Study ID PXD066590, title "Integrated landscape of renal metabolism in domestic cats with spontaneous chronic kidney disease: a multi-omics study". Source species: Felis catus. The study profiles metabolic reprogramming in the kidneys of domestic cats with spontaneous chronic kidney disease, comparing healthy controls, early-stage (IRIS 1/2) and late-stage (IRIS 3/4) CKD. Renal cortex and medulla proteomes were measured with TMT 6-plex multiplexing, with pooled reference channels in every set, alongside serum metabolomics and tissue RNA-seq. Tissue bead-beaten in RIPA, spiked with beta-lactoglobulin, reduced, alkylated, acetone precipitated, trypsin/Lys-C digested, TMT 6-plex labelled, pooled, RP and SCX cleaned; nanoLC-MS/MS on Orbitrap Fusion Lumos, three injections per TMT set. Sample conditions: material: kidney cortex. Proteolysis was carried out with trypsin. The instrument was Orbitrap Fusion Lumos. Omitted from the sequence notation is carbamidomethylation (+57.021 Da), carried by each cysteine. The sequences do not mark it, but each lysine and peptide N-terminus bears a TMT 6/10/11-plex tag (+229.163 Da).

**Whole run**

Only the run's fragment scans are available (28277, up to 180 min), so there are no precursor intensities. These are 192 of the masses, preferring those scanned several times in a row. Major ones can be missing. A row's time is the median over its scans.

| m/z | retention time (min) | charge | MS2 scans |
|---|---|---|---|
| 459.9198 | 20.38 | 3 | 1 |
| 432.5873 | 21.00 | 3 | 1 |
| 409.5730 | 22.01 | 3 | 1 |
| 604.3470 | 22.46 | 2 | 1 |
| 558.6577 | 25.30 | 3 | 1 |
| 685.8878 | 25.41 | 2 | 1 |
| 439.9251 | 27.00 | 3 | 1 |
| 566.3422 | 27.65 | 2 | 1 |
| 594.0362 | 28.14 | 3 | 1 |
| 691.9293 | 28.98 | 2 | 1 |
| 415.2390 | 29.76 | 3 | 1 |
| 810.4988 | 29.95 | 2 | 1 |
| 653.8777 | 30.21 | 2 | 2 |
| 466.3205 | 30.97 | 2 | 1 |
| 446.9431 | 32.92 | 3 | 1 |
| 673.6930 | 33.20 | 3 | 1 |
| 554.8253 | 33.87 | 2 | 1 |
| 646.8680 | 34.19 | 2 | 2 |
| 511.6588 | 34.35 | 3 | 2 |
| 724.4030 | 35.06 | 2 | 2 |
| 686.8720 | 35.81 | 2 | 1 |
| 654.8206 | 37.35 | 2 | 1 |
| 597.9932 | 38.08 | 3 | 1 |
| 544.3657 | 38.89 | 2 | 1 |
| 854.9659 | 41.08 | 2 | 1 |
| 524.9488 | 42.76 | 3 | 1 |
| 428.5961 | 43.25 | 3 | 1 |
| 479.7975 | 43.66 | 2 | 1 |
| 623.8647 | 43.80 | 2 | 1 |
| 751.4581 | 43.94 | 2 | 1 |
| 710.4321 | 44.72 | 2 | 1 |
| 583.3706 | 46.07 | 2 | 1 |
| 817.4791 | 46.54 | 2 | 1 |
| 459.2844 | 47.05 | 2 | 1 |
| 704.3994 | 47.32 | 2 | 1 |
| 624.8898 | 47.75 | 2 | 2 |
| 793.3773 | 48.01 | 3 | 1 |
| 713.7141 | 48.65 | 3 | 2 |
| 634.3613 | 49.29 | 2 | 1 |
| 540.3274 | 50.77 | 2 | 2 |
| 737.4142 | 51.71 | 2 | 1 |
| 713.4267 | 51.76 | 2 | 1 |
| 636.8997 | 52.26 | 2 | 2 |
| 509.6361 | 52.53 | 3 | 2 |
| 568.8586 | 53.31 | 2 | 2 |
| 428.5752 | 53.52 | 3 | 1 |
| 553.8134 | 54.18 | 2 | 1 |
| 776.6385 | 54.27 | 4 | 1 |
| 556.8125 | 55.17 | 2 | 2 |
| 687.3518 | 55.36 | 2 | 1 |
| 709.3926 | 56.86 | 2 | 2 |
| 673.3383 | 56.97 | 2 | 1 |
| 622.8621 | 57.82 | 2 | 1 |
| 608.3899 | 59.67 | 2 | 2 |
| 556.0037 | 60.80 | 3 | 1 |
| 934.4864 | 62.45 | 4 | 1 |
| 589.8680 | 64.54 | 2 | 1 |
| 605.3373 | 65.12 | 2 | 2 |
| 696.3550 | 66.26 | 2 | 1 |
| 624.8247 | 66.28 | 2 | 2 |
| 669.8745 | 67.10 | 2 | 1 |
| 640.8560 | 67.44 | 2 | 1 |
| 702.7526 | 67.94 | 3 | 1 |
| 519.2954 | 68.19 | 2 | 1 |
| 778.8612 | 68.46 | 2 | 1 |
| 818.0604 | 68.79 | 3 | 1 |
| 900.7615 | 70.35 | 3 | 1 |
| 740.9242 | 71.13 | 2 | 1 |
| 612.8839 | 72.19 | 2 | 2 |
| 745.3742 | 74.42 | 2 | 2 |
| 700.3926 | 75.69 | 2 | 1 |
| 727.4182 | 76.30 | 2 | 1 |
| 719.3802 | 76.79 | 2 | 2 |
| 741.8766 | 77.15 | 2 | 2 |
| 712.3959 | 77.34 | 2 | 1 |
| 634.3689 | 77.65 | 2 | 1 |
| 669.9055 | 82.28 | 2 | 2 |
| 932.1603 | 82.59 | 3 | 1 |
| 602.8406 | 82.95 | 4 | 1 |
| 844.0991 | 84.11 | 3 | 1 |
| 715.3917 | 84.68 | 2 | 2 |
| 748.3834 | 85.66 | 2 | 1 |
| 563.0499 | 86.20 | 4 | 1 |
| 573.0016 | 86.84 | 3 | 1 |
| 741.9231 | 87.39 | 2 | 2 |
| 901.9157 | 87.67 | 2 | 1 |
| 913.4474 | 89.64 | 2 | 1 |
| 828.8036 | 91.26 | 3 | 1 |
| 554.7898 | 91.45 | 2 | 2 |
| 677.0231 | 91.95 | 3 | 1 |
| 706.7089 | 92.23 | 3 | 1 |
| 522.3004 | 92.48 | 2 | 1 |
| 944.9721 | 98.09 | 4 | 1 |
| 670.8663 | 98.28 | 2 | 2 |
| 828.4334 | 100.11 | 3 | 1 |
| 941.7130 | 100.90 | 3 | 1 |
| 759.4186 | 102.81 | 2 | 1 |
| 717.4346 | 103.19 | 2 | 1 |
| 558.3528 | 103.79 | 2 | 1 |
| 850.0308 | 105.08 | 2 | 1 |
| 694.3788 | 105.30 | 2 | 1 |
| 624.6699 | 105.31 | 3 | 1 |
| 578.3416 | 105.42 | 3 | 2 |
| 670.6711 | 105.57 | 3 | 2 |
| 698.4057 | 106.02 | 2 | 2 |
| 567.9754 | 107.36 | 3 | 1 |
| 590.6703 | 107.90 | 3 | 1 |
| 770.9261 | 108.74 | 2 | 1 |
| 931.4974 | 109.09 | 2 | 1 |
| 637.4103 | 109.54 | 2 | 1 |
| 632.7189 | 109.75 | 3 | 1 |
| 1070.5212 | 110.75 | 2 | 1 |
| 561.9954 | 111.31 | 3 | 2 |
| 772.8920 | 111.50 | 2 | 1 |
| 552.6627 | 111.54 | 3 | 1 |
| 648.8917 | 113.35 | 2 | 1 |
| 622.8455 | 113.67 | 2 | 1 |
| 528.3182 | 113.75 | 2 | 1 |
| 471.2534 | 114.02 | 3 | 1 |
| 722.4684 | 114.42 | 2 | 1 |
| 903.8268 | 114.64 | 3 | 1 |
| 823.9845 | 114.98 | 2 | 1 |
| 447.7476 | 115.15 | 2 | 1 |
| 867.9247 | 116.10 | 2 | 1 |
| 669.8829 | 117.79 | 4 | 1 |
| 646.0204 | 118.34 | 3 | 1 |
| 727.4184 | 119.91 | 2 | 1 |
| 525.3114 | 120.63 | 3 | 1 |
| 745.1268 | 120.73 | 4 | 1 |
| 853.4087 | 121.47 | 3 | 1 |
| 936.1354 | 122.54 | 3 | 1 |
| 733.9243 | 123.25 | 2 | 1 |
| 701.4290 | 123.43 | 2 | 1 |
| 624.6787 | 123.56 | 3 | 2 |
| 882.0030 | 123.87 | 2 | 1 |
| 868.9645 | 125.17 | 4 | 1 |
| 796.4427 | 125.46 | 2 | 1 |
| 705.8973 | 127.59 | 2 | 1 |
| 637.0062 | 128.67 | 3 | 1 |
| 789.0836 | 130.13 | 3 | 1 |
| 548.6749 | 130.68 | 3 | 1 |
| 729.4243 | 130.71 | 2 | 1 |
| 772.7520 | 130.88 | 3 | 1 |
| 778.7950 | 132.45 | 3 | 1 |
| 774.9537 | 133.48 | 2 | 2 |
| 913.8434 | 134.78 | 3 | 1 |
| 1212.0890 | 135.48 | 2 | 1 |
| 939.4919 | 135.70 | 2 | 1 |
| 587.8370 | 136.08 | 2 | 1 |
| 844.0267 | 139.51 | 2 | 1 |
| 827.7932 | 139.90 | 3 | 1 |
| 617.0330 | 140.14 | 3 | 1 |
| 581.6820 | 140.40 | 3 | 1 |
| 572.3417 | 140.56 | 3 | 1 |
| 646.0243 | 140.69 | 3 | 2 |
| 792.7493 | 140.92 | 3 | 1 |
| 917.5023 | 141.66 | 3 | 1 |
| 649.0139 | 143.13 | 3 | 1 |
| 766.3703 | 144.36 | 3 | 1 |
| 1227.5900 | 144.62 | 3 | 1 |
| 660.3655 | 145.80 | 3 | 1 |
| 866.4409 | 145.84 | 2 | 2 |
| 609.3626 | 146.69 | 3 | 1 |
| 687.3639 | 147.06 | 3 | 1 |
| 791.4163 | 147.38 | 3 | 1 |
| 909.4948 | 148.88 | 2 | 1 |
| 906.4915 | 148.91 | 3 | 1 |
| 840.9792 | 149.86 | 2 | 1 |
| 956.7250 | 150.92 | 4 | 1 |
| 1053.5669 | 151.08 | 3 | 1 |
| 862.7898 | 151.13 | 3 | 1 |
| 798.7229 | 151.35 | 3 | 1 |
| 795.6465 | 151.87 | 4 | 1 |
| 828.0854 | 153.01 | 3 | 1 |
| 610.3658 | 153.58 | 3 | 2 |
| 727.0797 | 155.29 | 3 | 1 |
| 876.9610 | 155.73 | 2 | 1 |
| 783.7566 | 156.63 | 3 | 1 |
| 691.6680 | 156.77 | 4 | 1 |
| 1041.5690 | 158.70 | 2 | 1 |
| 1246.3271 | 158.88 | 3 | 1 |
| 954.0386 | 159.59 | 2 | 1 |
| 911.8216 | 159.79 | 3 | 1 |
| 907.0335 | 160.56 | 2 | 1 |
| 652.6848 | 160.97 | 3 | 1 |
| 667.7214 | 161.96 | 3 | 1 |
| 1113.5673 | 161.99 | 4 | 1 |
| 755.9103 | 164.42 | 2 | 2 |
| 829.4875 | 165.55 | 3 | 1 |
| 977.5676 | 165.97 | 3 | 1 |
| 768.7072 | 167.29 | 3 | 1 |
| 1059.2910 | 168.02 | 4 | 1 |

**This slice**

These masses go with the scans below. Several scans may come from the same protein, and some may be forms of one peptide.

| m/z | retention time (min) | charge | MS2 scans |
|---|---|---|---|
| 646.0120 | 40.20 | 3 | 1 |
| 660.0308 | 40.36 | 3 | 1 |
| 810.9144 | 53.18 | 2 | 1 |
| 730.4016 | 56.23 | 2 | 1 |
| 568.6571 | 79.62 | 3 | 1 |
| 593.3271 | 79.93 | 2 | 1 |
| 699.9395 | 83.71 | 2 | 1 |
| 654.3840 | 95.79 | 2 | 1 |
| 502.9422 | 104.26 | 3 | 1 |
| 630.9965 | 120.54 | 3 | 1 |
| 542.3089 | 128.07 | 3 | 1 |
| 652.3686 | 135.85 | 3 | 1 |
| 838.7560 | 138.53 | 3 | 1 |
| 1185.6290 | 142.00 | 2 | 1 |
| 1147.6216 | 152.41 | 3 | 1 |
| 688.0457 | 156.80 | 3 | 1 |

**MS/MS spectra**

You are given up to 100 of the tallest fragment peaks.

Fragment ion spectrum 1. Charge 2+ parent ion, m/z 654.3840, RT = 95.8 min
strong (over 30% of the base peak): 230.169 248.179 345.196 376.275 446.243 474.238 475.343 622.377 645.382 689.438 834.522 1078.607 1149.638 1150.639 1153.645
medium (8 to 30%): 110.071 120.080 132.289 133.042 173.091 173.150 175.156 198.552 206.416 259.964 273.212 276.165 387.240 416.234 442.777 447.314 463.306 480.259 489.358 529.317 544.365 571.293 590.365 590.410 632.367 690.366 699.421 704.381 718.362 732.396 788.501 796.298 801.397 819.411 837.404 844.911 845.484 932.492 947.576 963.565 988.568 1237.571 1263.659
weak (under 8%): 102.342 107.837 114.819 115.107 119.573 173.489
ID: DEPFTLK
Estimated probability: 98%
Other contenders: none close
Peak labels:
y1	376.28
y2	489.36
y3	590.41
y5	834.52
y6	963.57
b1	345.20
b2	474.24
b3	571.29
b4	718.36
b5	819.41
b6	932.49
b5-H2O	801.40
a2	446.24
a4	690.37
p-H2O^2	645.38
F immonium	120.08
tag ion	230.17

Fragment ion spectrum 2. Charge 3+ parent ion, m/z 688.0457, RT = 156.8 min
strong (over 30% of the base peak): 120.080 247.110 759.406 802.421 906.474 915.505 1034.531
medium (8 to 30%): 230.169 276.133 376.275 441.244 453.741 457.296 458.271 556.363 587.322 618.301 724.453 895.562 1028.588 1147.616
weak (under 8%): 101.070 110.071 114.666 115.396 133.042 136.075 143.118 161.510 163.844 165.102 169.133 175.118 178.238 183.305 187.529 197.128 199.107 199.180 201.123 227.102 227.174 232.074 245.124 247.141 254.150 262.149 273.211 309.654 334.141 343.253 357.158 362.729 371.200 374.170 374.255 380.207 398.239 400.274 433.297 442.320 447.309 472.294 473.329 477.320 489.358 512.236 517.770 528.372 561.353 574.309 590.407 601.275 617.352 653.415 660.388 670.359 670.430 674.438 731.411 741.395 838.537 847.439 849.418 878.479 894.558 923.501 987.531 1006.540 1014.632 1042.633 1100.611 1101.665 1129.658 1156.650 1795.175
ID: LEDTAFQILLACPVSR
Estimated probability: 99%
Other contenders: none close
Peak labels:
y1	175.12
y2	262.15
y4	458.27
y5	618.30
y5^2	309.65
y7	802.42
y8	915.51
y9	1028.59
y10	1156.65
b1	343.25
b2	472.29
b3	587.32
b5	759.41
b6	906.47
b7	1034.53
b8	1147.62
y2-NH3	245.12
y4-NH3	441.24
y5-NH3	601.28
b4-H2O	670.36
b5-H2O	741.40
a5	731.41
a6	878.48
a7	1006.54
PV-CO internal	169.13
PV internal	197.13
IL-CO internal	199.18
IL internal	227.17
AC internal	232.07
FQ internal	276.13
CPV internal	357.16
Q immonium	101.07
F immonium	120.08
C(cam) immonium	133.04
tag ion	230.17

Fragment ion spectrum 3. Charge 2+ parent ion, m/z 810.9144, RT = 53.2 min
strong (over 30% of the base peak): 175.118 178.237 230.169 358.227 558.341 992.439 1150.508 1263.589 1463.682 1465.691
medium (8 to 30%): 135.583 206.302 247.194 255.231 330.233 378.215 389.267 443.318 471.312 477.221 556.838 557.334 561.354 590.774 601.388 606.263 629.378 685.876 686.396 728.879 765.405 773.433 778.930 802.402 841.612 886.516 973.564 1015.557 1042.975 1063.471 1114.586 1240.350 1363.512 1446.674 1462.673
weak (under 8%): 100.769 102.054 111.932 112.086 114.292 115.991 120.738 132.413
ID: QLSAGSIEECAAR
Estimated probability: 99%
Other contenders: none close
Peak labels:
y1	175.12
y4	477.22
y5	606.26
y9	992.44
y10	1063.47
y11	1150.51
y12	1263.59
b1	358.23
b2	471.31
b3	558.34
b4	629.38
b5	686.40
b6	773.43
b7	886.52
b8	1015.56
a1	330.23
a2	443.32
a4	601.39
p-NH3^2	802.40
E immonium	102.05
R-NH3 immonium	112.09
tag ion	230.17

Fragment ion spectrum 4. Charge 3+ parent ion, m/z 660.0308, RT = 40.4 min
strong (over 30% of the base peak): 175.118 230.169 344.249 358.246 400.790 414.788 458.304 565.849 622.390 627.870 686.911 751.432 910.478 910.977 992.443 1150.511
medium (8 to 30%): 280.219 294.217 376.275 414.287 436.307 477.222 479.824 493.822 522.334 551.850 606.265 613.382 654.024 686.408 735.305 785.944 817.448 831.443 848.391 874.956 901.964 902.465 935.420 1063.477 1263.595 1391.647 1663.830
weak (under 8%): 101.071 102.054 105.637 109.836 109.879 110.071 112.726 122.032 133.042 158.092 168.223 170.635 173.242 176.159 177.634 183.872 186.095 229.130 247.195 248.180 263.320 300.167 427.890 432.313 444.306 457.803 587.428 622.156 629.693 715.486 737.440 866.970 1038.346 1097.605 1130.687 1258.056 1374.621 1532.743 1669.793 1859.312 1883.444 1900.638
Against scan 3, the neutral mass is about 357.26 Da heavier. Recurring here: that scan's y1, y4, y5, y9, y10, y11 and y12. Shifted by that mass: scan 3's b1 to 715.49 (b2 here), b6 to 1130.69 (b7 here).
ID: KQLSAGSIEECAAR
Estimated probability: 99%
Other contenders: none close
Peak labels:
y1	175.12
y4	477.22
y5	606.27
y6	735.31
y7	848.39
y8	935.42
y9	992.44
y10	1063.48
y11	1150.51
y12	1263.60
y13	1391.65
b1	587.43
b1^2	294.22
b2	715.49
b2^2	358.25
b3^2	414.79
b4^2	458.30
b5^2	493.82
b6^2	522.33
b7	1130.69
b7^2	565.85
b8^2	622.39
b9^2	686.91
b10^2	751.43
b11^2	831.44
b12^2	866.97
y1-NH3	158.09
y2-NH3	229.13
y3-NH3	300.17
y13-NH3	1374.62
b8-H2O^2	613.38
p-H2O^3	654.02
Q immonium	101.07
E immonium	102.05
C(cam) immonium	133.04
tag ion	230.17

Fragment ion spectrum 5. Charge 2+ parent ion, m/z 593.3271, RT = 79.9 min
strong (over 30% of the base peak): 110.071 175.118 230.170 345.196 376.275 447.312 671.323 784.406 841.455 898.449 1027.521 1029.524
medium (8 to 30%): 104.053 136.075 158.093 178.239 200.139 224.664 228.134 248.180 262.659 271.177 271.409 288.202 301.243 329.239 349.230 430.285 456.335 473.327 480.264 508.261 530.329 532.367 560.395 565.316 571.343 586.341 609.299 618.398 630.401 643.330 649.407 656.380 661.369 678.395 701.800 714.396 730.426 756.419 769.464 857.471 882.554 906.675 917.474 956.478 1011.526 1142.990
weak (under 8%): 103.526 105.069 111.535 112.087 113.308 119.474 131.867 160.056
ID: DYYINIR
Estimated probability: 99%
Other contenders: none close
Peak labels:
y1	175.12
y2	288.20
y5	678.40
y6	841.46
b1	345.20
b2	508.26
b3	671.32
b4	784.41
b5	898.45
b6	1011.53
y1-NH3	158.09
y2-NH3	271.18
y5-NH3	661.37
a2	480.26
a3	643.33
IN-CO internal	200.14
IN internal	228.13
R-NH3 immonium	112.09
Y immonium	136.08
tag ion	230.17

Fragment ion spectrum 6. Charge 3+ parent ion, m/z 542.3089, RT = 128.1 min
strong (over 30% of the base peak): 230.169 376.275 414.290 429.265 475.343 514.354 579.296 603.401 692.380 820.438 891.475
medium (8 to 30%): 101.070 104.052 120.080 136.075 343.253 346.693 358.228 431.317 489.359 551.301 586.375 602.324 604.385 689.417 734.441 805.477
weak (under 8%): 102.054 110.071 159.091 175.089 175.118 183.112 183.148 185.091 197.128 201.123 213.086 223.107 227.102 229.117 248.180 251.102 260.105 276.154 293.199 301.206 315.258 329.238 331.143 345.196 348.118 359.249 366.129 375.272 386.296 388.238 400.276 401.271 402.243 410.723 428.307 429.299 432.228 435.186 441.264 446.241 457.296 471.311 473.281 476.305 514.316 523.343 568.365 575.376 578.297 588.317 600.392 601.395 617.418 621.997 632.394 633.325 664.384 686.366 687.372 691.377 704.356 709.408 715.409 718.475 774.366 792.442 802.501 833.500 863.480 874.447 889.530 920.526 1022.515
ID: DSFLQAMQVK
Estimated probability: 99%
Other contenders: none close
Peak labels:
y1	376.28
y2	475.34
y3	603.40
y4	734.44
y5	805.48
b1	345.20
b2	432.23
b3	579.30
b4	692.38
b5	820.44
b6	891.48
b7	1022.52
y1-NH3	359.25
y3-NH3	586.38
b6-NH3	874.45
a3	551.30
a4	664.38
a5	792.44
a6	863.48
MQ internal	260.11
QAM internal	331.14
Q immonium	101.07
M immonium	104.05
F immonium	120.08
tag ion	230.17

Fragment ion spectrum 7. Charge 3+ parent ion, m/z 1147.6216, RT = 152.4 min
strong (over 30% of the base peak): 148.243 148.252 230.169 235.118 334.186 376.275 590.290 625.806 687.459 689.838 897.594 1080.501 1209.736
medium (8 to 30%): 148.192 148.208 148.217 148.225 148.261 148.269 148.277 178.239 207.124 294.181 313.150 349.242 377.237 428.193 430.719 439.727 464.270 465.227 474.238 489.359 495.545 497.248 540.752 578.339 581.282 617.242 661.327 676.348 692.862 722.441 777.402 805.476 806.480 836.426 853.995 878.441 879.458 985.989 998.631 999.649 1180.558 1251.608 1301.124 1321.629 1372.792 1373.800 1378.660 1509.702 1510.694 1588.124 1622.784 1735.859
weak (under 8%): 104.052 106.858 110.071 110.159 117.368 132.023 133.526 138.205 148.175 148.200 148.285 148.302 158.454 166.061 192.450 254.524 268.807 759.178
ID: FSPDTTSDVAAGMLIPHVYPNTPIPTLK
Estimated probability: 99%
Other contenders: none close
Peak labels:
y1	376.28
y2	489.36
y4	687.46
y6	897.59
y7	998.63
y9	1209.74
y10	1372.79
b1	377.24
b2	464.27
b4	676.35
b5	777.40
b6	878.44
b8	1080.50
b11	1321.63
b12	1378.66
b13	1509.70
b14	1622.78
b15	1735.86
a1	349.24
PNT internal	313.15
PHV internal	334.19
PHVY internal	497.25
PDTTSD internal	617.24
M immonium	104.05
H immonium	110.07
tag ion	230.17
y10 iso1	1373.80
b13 iso1	1510.69

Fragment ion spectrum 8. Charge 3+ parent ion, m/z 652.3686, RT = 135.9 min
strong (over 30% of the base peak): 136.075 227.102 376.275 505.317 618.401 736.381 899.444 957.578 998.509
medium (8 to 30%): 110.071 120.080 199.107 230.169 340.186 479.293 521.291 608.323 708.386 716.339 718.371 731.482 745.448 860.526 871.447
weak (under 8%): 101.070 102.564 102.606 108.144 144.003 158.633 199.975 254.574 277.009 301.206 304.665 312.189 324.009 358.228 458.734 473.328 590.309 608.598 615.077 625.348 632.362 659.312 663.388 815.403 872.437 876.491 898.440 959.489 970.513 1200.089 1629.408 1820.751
ID: AGYSQYVPEILEK
Estimated probability: 99%
Other contenders: none close
Peak labels:
y1	376.28
y2	505.32
y3	618.40
y4	731.48
y5	860.53
y6	957.58
y6^2	479.29
b1	301.21
b2	358.23
b3	521.29
b4	608.32
b5	736.38
b6	899.44
b7	998.51
b4-H2O	590.31
b5-H2O	718.37
a5	708.39
a6	871.45
a7	970.51
PE-CO internal	199.11
PE internal	227.10
PEI internal	340.19
Q immonium	101.07
Y immonium	136.08
tag ion	230.17

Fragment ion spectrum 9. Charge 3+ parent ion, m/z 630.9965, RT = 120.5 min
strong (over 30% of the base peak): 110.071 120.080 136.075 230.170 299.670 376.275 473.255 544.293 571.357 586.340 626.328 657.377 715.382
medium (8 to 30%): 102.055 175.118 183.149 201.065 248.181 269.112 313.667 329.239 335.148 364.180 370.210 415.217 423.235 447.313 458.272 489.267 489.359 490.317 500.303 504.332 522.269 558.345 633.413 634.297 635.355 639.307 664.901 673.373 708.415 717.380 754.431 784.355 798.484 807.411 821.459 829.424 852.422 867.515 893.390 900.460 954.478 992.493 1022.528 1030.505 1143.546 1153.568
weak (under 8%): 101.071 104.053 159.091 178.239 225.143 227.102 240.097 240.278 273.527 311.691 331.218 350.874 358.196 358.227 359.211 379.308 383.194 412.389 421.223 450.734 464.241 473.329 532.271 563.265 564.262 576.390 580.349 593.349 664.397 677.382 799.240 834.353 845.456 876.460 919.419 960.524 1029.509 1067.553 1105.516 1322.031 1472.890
ID: AGDIENAENILTVM[+15.9949]R
Estimated probability: 99%
Other contenders: none close
Peak labels:
y1	175.12
y3	421.22
y4	522.27
y5	635.36
b2	358.23
b3	473.26
b4	586.34
b5	715.38
b6	829.42
b7	900.46
b8	1029.51
b9	1143.55
y4-CH4SO	458.27
y5-CH4SO	571.36
y7-CH4SO	798.48
y7-NH3	845.46
y7-NH3^2	423.24
a4	558.35
E immonium	102.06
M immonium	104.05
tag ion	230.17

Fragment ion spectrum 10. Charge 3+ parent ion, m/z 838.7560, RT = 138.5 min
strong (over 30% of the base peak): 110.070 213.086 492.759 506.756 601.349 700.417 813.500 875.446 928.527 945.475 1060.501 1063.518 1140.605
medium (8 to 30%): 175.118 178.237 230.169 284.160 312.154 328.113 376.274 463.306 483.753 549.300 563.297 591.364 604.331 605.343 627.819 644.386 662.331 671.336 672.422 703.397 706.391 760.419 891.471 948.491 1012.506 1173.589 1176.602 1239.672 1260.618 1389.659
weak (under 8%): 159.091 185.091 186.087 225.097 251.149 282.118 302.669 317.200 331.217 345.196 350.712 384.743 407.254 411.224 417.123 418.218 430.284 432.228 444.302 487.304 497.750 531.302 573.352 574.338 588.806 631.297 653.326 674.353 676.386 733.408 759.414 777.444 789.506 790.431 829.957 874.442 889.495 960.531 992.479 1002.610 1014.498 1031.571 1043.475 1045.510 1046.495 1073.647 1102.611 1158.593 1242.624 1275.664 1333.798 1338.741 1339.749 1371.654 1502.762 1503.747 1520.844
ID: TICVGDHIESIN[+0.9840]GEDIIGWR
Estimated probability: 99%
Other contenders: none close
Peak labels:
y1	175.12
y3	418.22
y4	531.30
y5	644.39
y6	759.41
y8	945.48
y9	1060.50
y10	1173.59
y11	1260.62
y12	1389.66
b1	331.22
b2	444.30
b3	604.33
b4	703.40
b5	760.42
b6	875.45
b7	1012.51
b7^2	506.76
b8^2	563.30
b9^2	627.82
b10^2	671.34
b16^2	992.48
y9-NH3	1043.48
y12-H2O	1371.65
b7-H2O^2	497.75
b10-H2O^2	662.33
N[+0.9840]GED internal	417.12
H immonium	110.07
W immonium	159.09
tag ion	230.17

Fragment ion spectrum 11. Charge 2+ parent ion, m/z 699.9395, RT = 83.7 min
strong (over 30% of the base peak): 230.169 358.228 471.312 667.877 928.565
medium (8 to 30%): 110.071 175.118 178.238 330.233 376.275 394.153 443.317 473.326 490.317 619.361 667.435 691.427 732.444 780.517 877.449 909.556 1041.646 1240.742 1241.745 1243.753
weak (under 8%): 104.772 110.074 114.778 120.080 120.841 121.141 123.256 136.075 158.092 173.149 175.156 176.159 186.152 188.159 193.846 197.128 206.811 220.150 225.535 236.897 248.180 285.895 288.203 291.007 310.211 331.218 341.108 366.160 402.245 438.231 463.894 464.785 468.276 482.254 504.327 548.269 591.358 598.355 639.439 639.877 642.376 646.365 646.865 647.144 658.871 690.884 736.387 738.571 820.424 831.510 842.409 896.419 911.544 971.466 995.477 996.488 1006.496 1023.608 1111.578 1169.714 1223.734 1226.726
ID: QLPVIENK
Estimated probability: 99%
Other contenders: none close
Peak labels:
y1	376.28
y2	490.32
y3	619.36
y4	732.44
y5	831.51
y6	928.57
y6^2	464.79
y7	1041.65
b1	358.23
b2	471.31
b4	667.44
b5	780.52
b6	909.56
b7	1023.61
y6-NH3	911.54
a1	330.23
a2	443.32
a4	639.44
p-NH3^2	691.43
PV internal	197.13
LPV internal	310.21
tag ion	230.17

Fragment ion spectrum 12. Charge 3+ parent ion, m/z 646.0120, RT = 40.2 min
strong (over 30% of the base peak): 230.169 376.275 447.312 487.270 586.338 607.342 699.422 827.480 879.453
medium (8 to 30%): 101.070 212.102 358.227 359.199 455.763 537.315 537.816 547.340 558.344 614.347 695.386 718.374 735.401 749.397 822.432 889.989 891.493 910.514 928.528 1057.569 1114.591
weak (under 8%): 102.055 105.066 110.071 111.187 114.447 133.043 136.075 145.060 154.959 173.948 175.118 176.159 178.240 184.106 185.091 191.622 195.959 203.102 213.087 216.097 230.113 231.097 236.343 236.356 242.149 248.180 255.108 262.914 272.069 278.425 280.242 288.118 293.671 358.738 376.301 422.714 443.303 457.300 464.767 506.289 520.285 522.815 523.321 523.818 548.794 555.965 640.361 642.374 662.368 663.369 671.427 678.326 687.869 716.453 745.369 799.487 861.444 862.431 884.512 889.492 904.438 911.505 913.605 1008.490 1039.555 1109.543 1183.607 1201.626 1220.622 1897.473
ID: QEVLQTEGSQCAK
Estimated probability: 99%
Other contenders: none close
Peak labels:
y1	376.28
y2	447.31
y3	607.34
y4	735.40
y5	822.43
y6	879.45
y7	1008.49
y8	1109.54
b1	358.23
b2	487.27
b3	586.34
b4	699.42
b5	827.48
b6	928.53
b7	1057.57
b8	1114.59
b9	1201.63
y4-NH3	718.37
y6-H2O	861.44
y6-NH3	862.43
b6-H2O	910.51
b6-NH3	911.51
b7-H2O	1039.56
b9-H2O	1183.61
a3	558.34
a4	671.43
a5	799.49
GS internal	145.06
TE-CO internal	203.10
QT-H2O internal	212.10
TE-H2O internal	213.09
SQ internal	216.10
QT internal	230.11
TE internal	231.10
LQ internal	242.15
TEG internal	288.12
Q immonium	101.07
E immonium	102.06
C(cam) immonium	133.04
tag ion	230.17

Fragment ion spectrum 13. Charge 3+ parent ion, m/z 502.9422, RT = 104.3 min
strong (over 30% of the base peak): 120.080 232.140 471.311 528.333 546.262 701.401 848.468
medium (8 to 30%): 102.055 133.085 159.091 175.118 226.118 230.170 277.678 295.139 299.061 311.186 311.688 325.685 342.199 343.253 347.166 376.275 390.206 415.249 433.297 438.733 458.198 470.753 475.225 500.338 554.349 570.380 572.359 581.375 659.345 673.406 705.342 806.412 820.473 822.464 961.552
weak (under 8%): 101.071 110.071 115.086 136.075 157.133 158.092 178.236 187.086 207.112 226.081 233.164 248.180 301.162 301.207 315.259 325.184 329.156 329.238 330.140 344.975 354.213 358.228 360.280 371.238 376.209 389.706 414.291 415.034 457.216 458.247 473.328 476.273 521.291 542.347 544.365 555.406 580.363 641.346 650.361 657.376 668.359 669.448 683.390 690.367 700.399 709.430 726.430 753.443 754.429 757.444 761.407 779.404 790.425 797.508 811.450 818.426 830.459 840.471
ID: LQTEFLAQDGR
Estimated probability: 99%
Other contenders: none close
Peak labels:
y1	175.12
y2	232.14
y3	347.17
y4	475.23
y5	546.26
y6	659.35
y7	806.41
b1	343.25
b2	471.31
b3	572.36
b4	701.40
b5	848.47
b6	961.55
y1-NH3	158.09
y3-H2O	329.16
y3-NH3	330.14
y4-H2O	457.22
y4-NH3	458.20
b3-H2O	554.35
b4-H2O	683.39
b5-H2O	830.46
a1	315.26
a3	544.37
a4	673.41
a5	820.47
Q immonium	101.07
E immonium	102.06
F immonium	120.08
tag ion	230.17

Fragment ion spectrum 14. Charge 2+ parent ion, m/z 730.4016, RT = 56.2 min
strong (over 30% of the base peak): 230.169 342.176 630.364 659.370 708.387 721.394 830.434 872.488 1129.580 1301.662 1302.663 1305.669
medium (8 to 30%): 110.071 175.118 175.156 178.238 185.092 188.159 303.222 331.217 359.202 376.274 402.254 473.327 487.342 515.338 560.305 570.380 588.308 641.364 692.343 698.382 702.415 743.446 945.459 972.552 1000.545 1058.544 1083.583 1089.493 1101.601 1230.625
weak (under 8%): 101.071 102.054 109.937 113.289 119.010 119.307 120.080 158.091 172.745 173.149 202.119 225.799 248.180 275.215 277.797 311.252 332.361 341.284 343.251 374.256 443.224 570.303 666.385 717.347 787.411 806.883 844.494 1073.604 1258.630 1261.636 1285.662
ID: TALDLEQTPSR
Estimated probability: 99%
Other contenders: none close
Peak labels:
y1	175.12
y3	359.20
y5	588.31
y6	717.35
y7	830.43
y8	945.46
y9	1058.54
y10	1129.58
b1	331.22
b2	402.25
b3	515.34
b4	630.36
b5	743.45
b6	872.49
b7	1000.55
b8	1101.60
y1-NH3	158.09
y3-NH3	342.18
y4-NH3	443.22
y5-H2O	570.30
b8-H2O	1083.58
a1	303.22
a2	374.26
a3	487.34
a6	844.49
a7	972.55
a8	1073.60
p-H2O^2	721.39
PS internal	185.09
Q immonium	101.07
E immonium	102.05
tag ion	230.17

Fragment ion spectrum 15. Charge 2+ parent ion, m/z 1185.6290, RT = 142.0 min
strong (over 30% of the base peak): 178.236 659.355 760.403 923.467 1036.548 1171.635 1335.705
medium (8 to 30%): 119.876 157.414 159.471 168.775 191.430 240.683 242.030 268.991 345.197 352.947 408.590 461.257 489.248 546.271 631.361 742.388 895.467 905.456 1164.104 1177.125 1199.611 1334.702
ID: DGSGLTYIYPGTSNVILGGTR
Estimated probability: 90%
Other contenders: none close
Peak labels:
y12	1171.64
y13	1334.70
b1	345.20
b3	489.25
b4	546.27
b5	659.36
b6	760.40
b7	923.47
b8	1036.55
b9	1199.61
b6-H2O	742.39
b7-H2O	905.46
a3	461.26
a5	631.36
a7	895.47

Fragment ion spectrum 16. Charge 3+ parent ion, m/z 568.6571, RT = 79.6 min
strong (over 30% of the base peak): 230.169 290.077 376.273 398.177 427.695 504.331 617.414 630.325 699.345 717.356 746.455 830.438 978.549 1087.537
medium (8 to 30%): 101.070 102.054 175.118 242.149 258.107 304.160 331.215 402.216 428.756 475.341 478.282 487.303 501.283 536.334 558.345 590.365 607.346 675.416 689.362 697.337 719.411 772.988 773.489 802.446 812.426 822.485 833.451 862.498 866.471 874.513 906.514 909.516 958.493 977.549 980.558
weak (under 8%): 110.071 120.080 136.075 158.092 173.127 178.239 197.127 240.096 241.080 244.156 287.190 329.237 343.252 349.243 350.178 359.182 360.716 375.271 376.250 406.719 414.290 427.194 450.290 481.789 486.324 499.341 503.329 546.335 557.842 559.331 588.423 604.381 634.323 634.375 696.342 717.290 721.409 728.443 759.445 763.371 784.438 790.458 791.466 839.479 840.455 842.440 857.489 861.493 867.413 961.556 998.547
ID: GDVESIQEIQK
Estimated probability: 99%
Other contenders: none close
Peak labels:
y1	376.27
y2	504.33
y3	617.41
y4	746.46
y5	874.51
b1	287.19
b2	402.22
b3	501.28
b4	630.33
b5	717.36
b6	830.44
b7	958.49
b8	1087.54
y2-NH3	487.30
y2-NH3^2	244.16
y4-H2O	728.44
y5-NH3	857.49
y5-H2O^2	428.76
b5-H2O	699.35
b6-H2O	812.43
a5	689.36
a6	802.45
QE-H2O internal	240.10
IQ internal	242.15
QE internal	258.11
Q immonium	101.07
E immonium	102.05
tag ion	230.17

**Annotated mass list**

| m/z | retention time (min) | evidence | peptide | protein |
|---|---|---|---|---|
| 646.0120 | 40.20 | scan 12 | QEVLQTEGSQCAK | ATP6V1H |
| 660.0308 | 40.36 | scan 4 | KQLSAGSIEECAAR | PLG |
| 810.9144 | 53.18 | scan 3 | QLSAGSIEECAAR | PLG |
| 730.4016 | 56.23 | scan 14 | TALDLEQTPSR | LRPPRC |
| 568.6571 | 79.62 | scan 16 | GDVESIQEIQK | LRPPRC |
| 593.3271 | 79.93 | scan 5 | DYYINIR | DHX15 |
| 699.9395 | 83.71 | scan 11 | QLPVIENK | PLG |
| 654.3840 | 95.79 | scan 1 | DEPFTLK | GIPC2 |
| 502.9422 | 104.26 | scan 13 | LQTEFLAQDGR | DDO |
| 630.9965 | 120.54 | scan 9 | AGDIENAENILTVM[+15.9949]R | LRPPRC |
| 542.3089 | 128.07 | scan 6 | DSFLQAMQVK | LRPPRC |
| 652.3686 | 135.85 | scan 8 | AGYSQYVPEILEK | LRPPRC |
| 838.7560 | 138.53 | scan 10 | TICVGDHIESIN[+0.9840]GEDIIGWR | GIPC2 |
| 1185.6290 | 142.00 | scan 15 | DGSGLTYIYPGTSNVILGGTR | DDO |
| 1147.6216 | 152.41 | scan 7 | FSPDTTSDVAAGMLIPHVYPNTPIPTLK | DDO |
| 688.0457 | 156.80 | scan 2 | LEDTAFQILLACPVSR | LRPPRC |

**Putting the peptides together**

- Scans 1 and 10: 2 peptides of PDZ domain-containing protein (GIPC2, A0ABI7XIZ9). These scans cover residues 155-174 and 188-194 of its 313 residues.
- Scans 2, 6, 8, 9, 14 and 16: 6 peptides of PROP1-like PPR domain-containing protein (LRPPRC, A0ABI7XU63). These scans cover residues 245-259, 315-327, 350-365, 1091-1100, 1139-1149 and 1163-1173 of its 1404 residues.
- Scans 3, 4 and 11: 3 peptides of Plasminogen (PLG, A0ABI7ZLQ3). These scans cover residues 39-52 and 722-729 of its 812 residues.
- Scans 7, 13 and 15: 3 peptides of D-aspartate oxidase (DDO, A0ABI7VYI5). These scans cover residues 71-98, 250-270 and 320-330 of its 375 residues.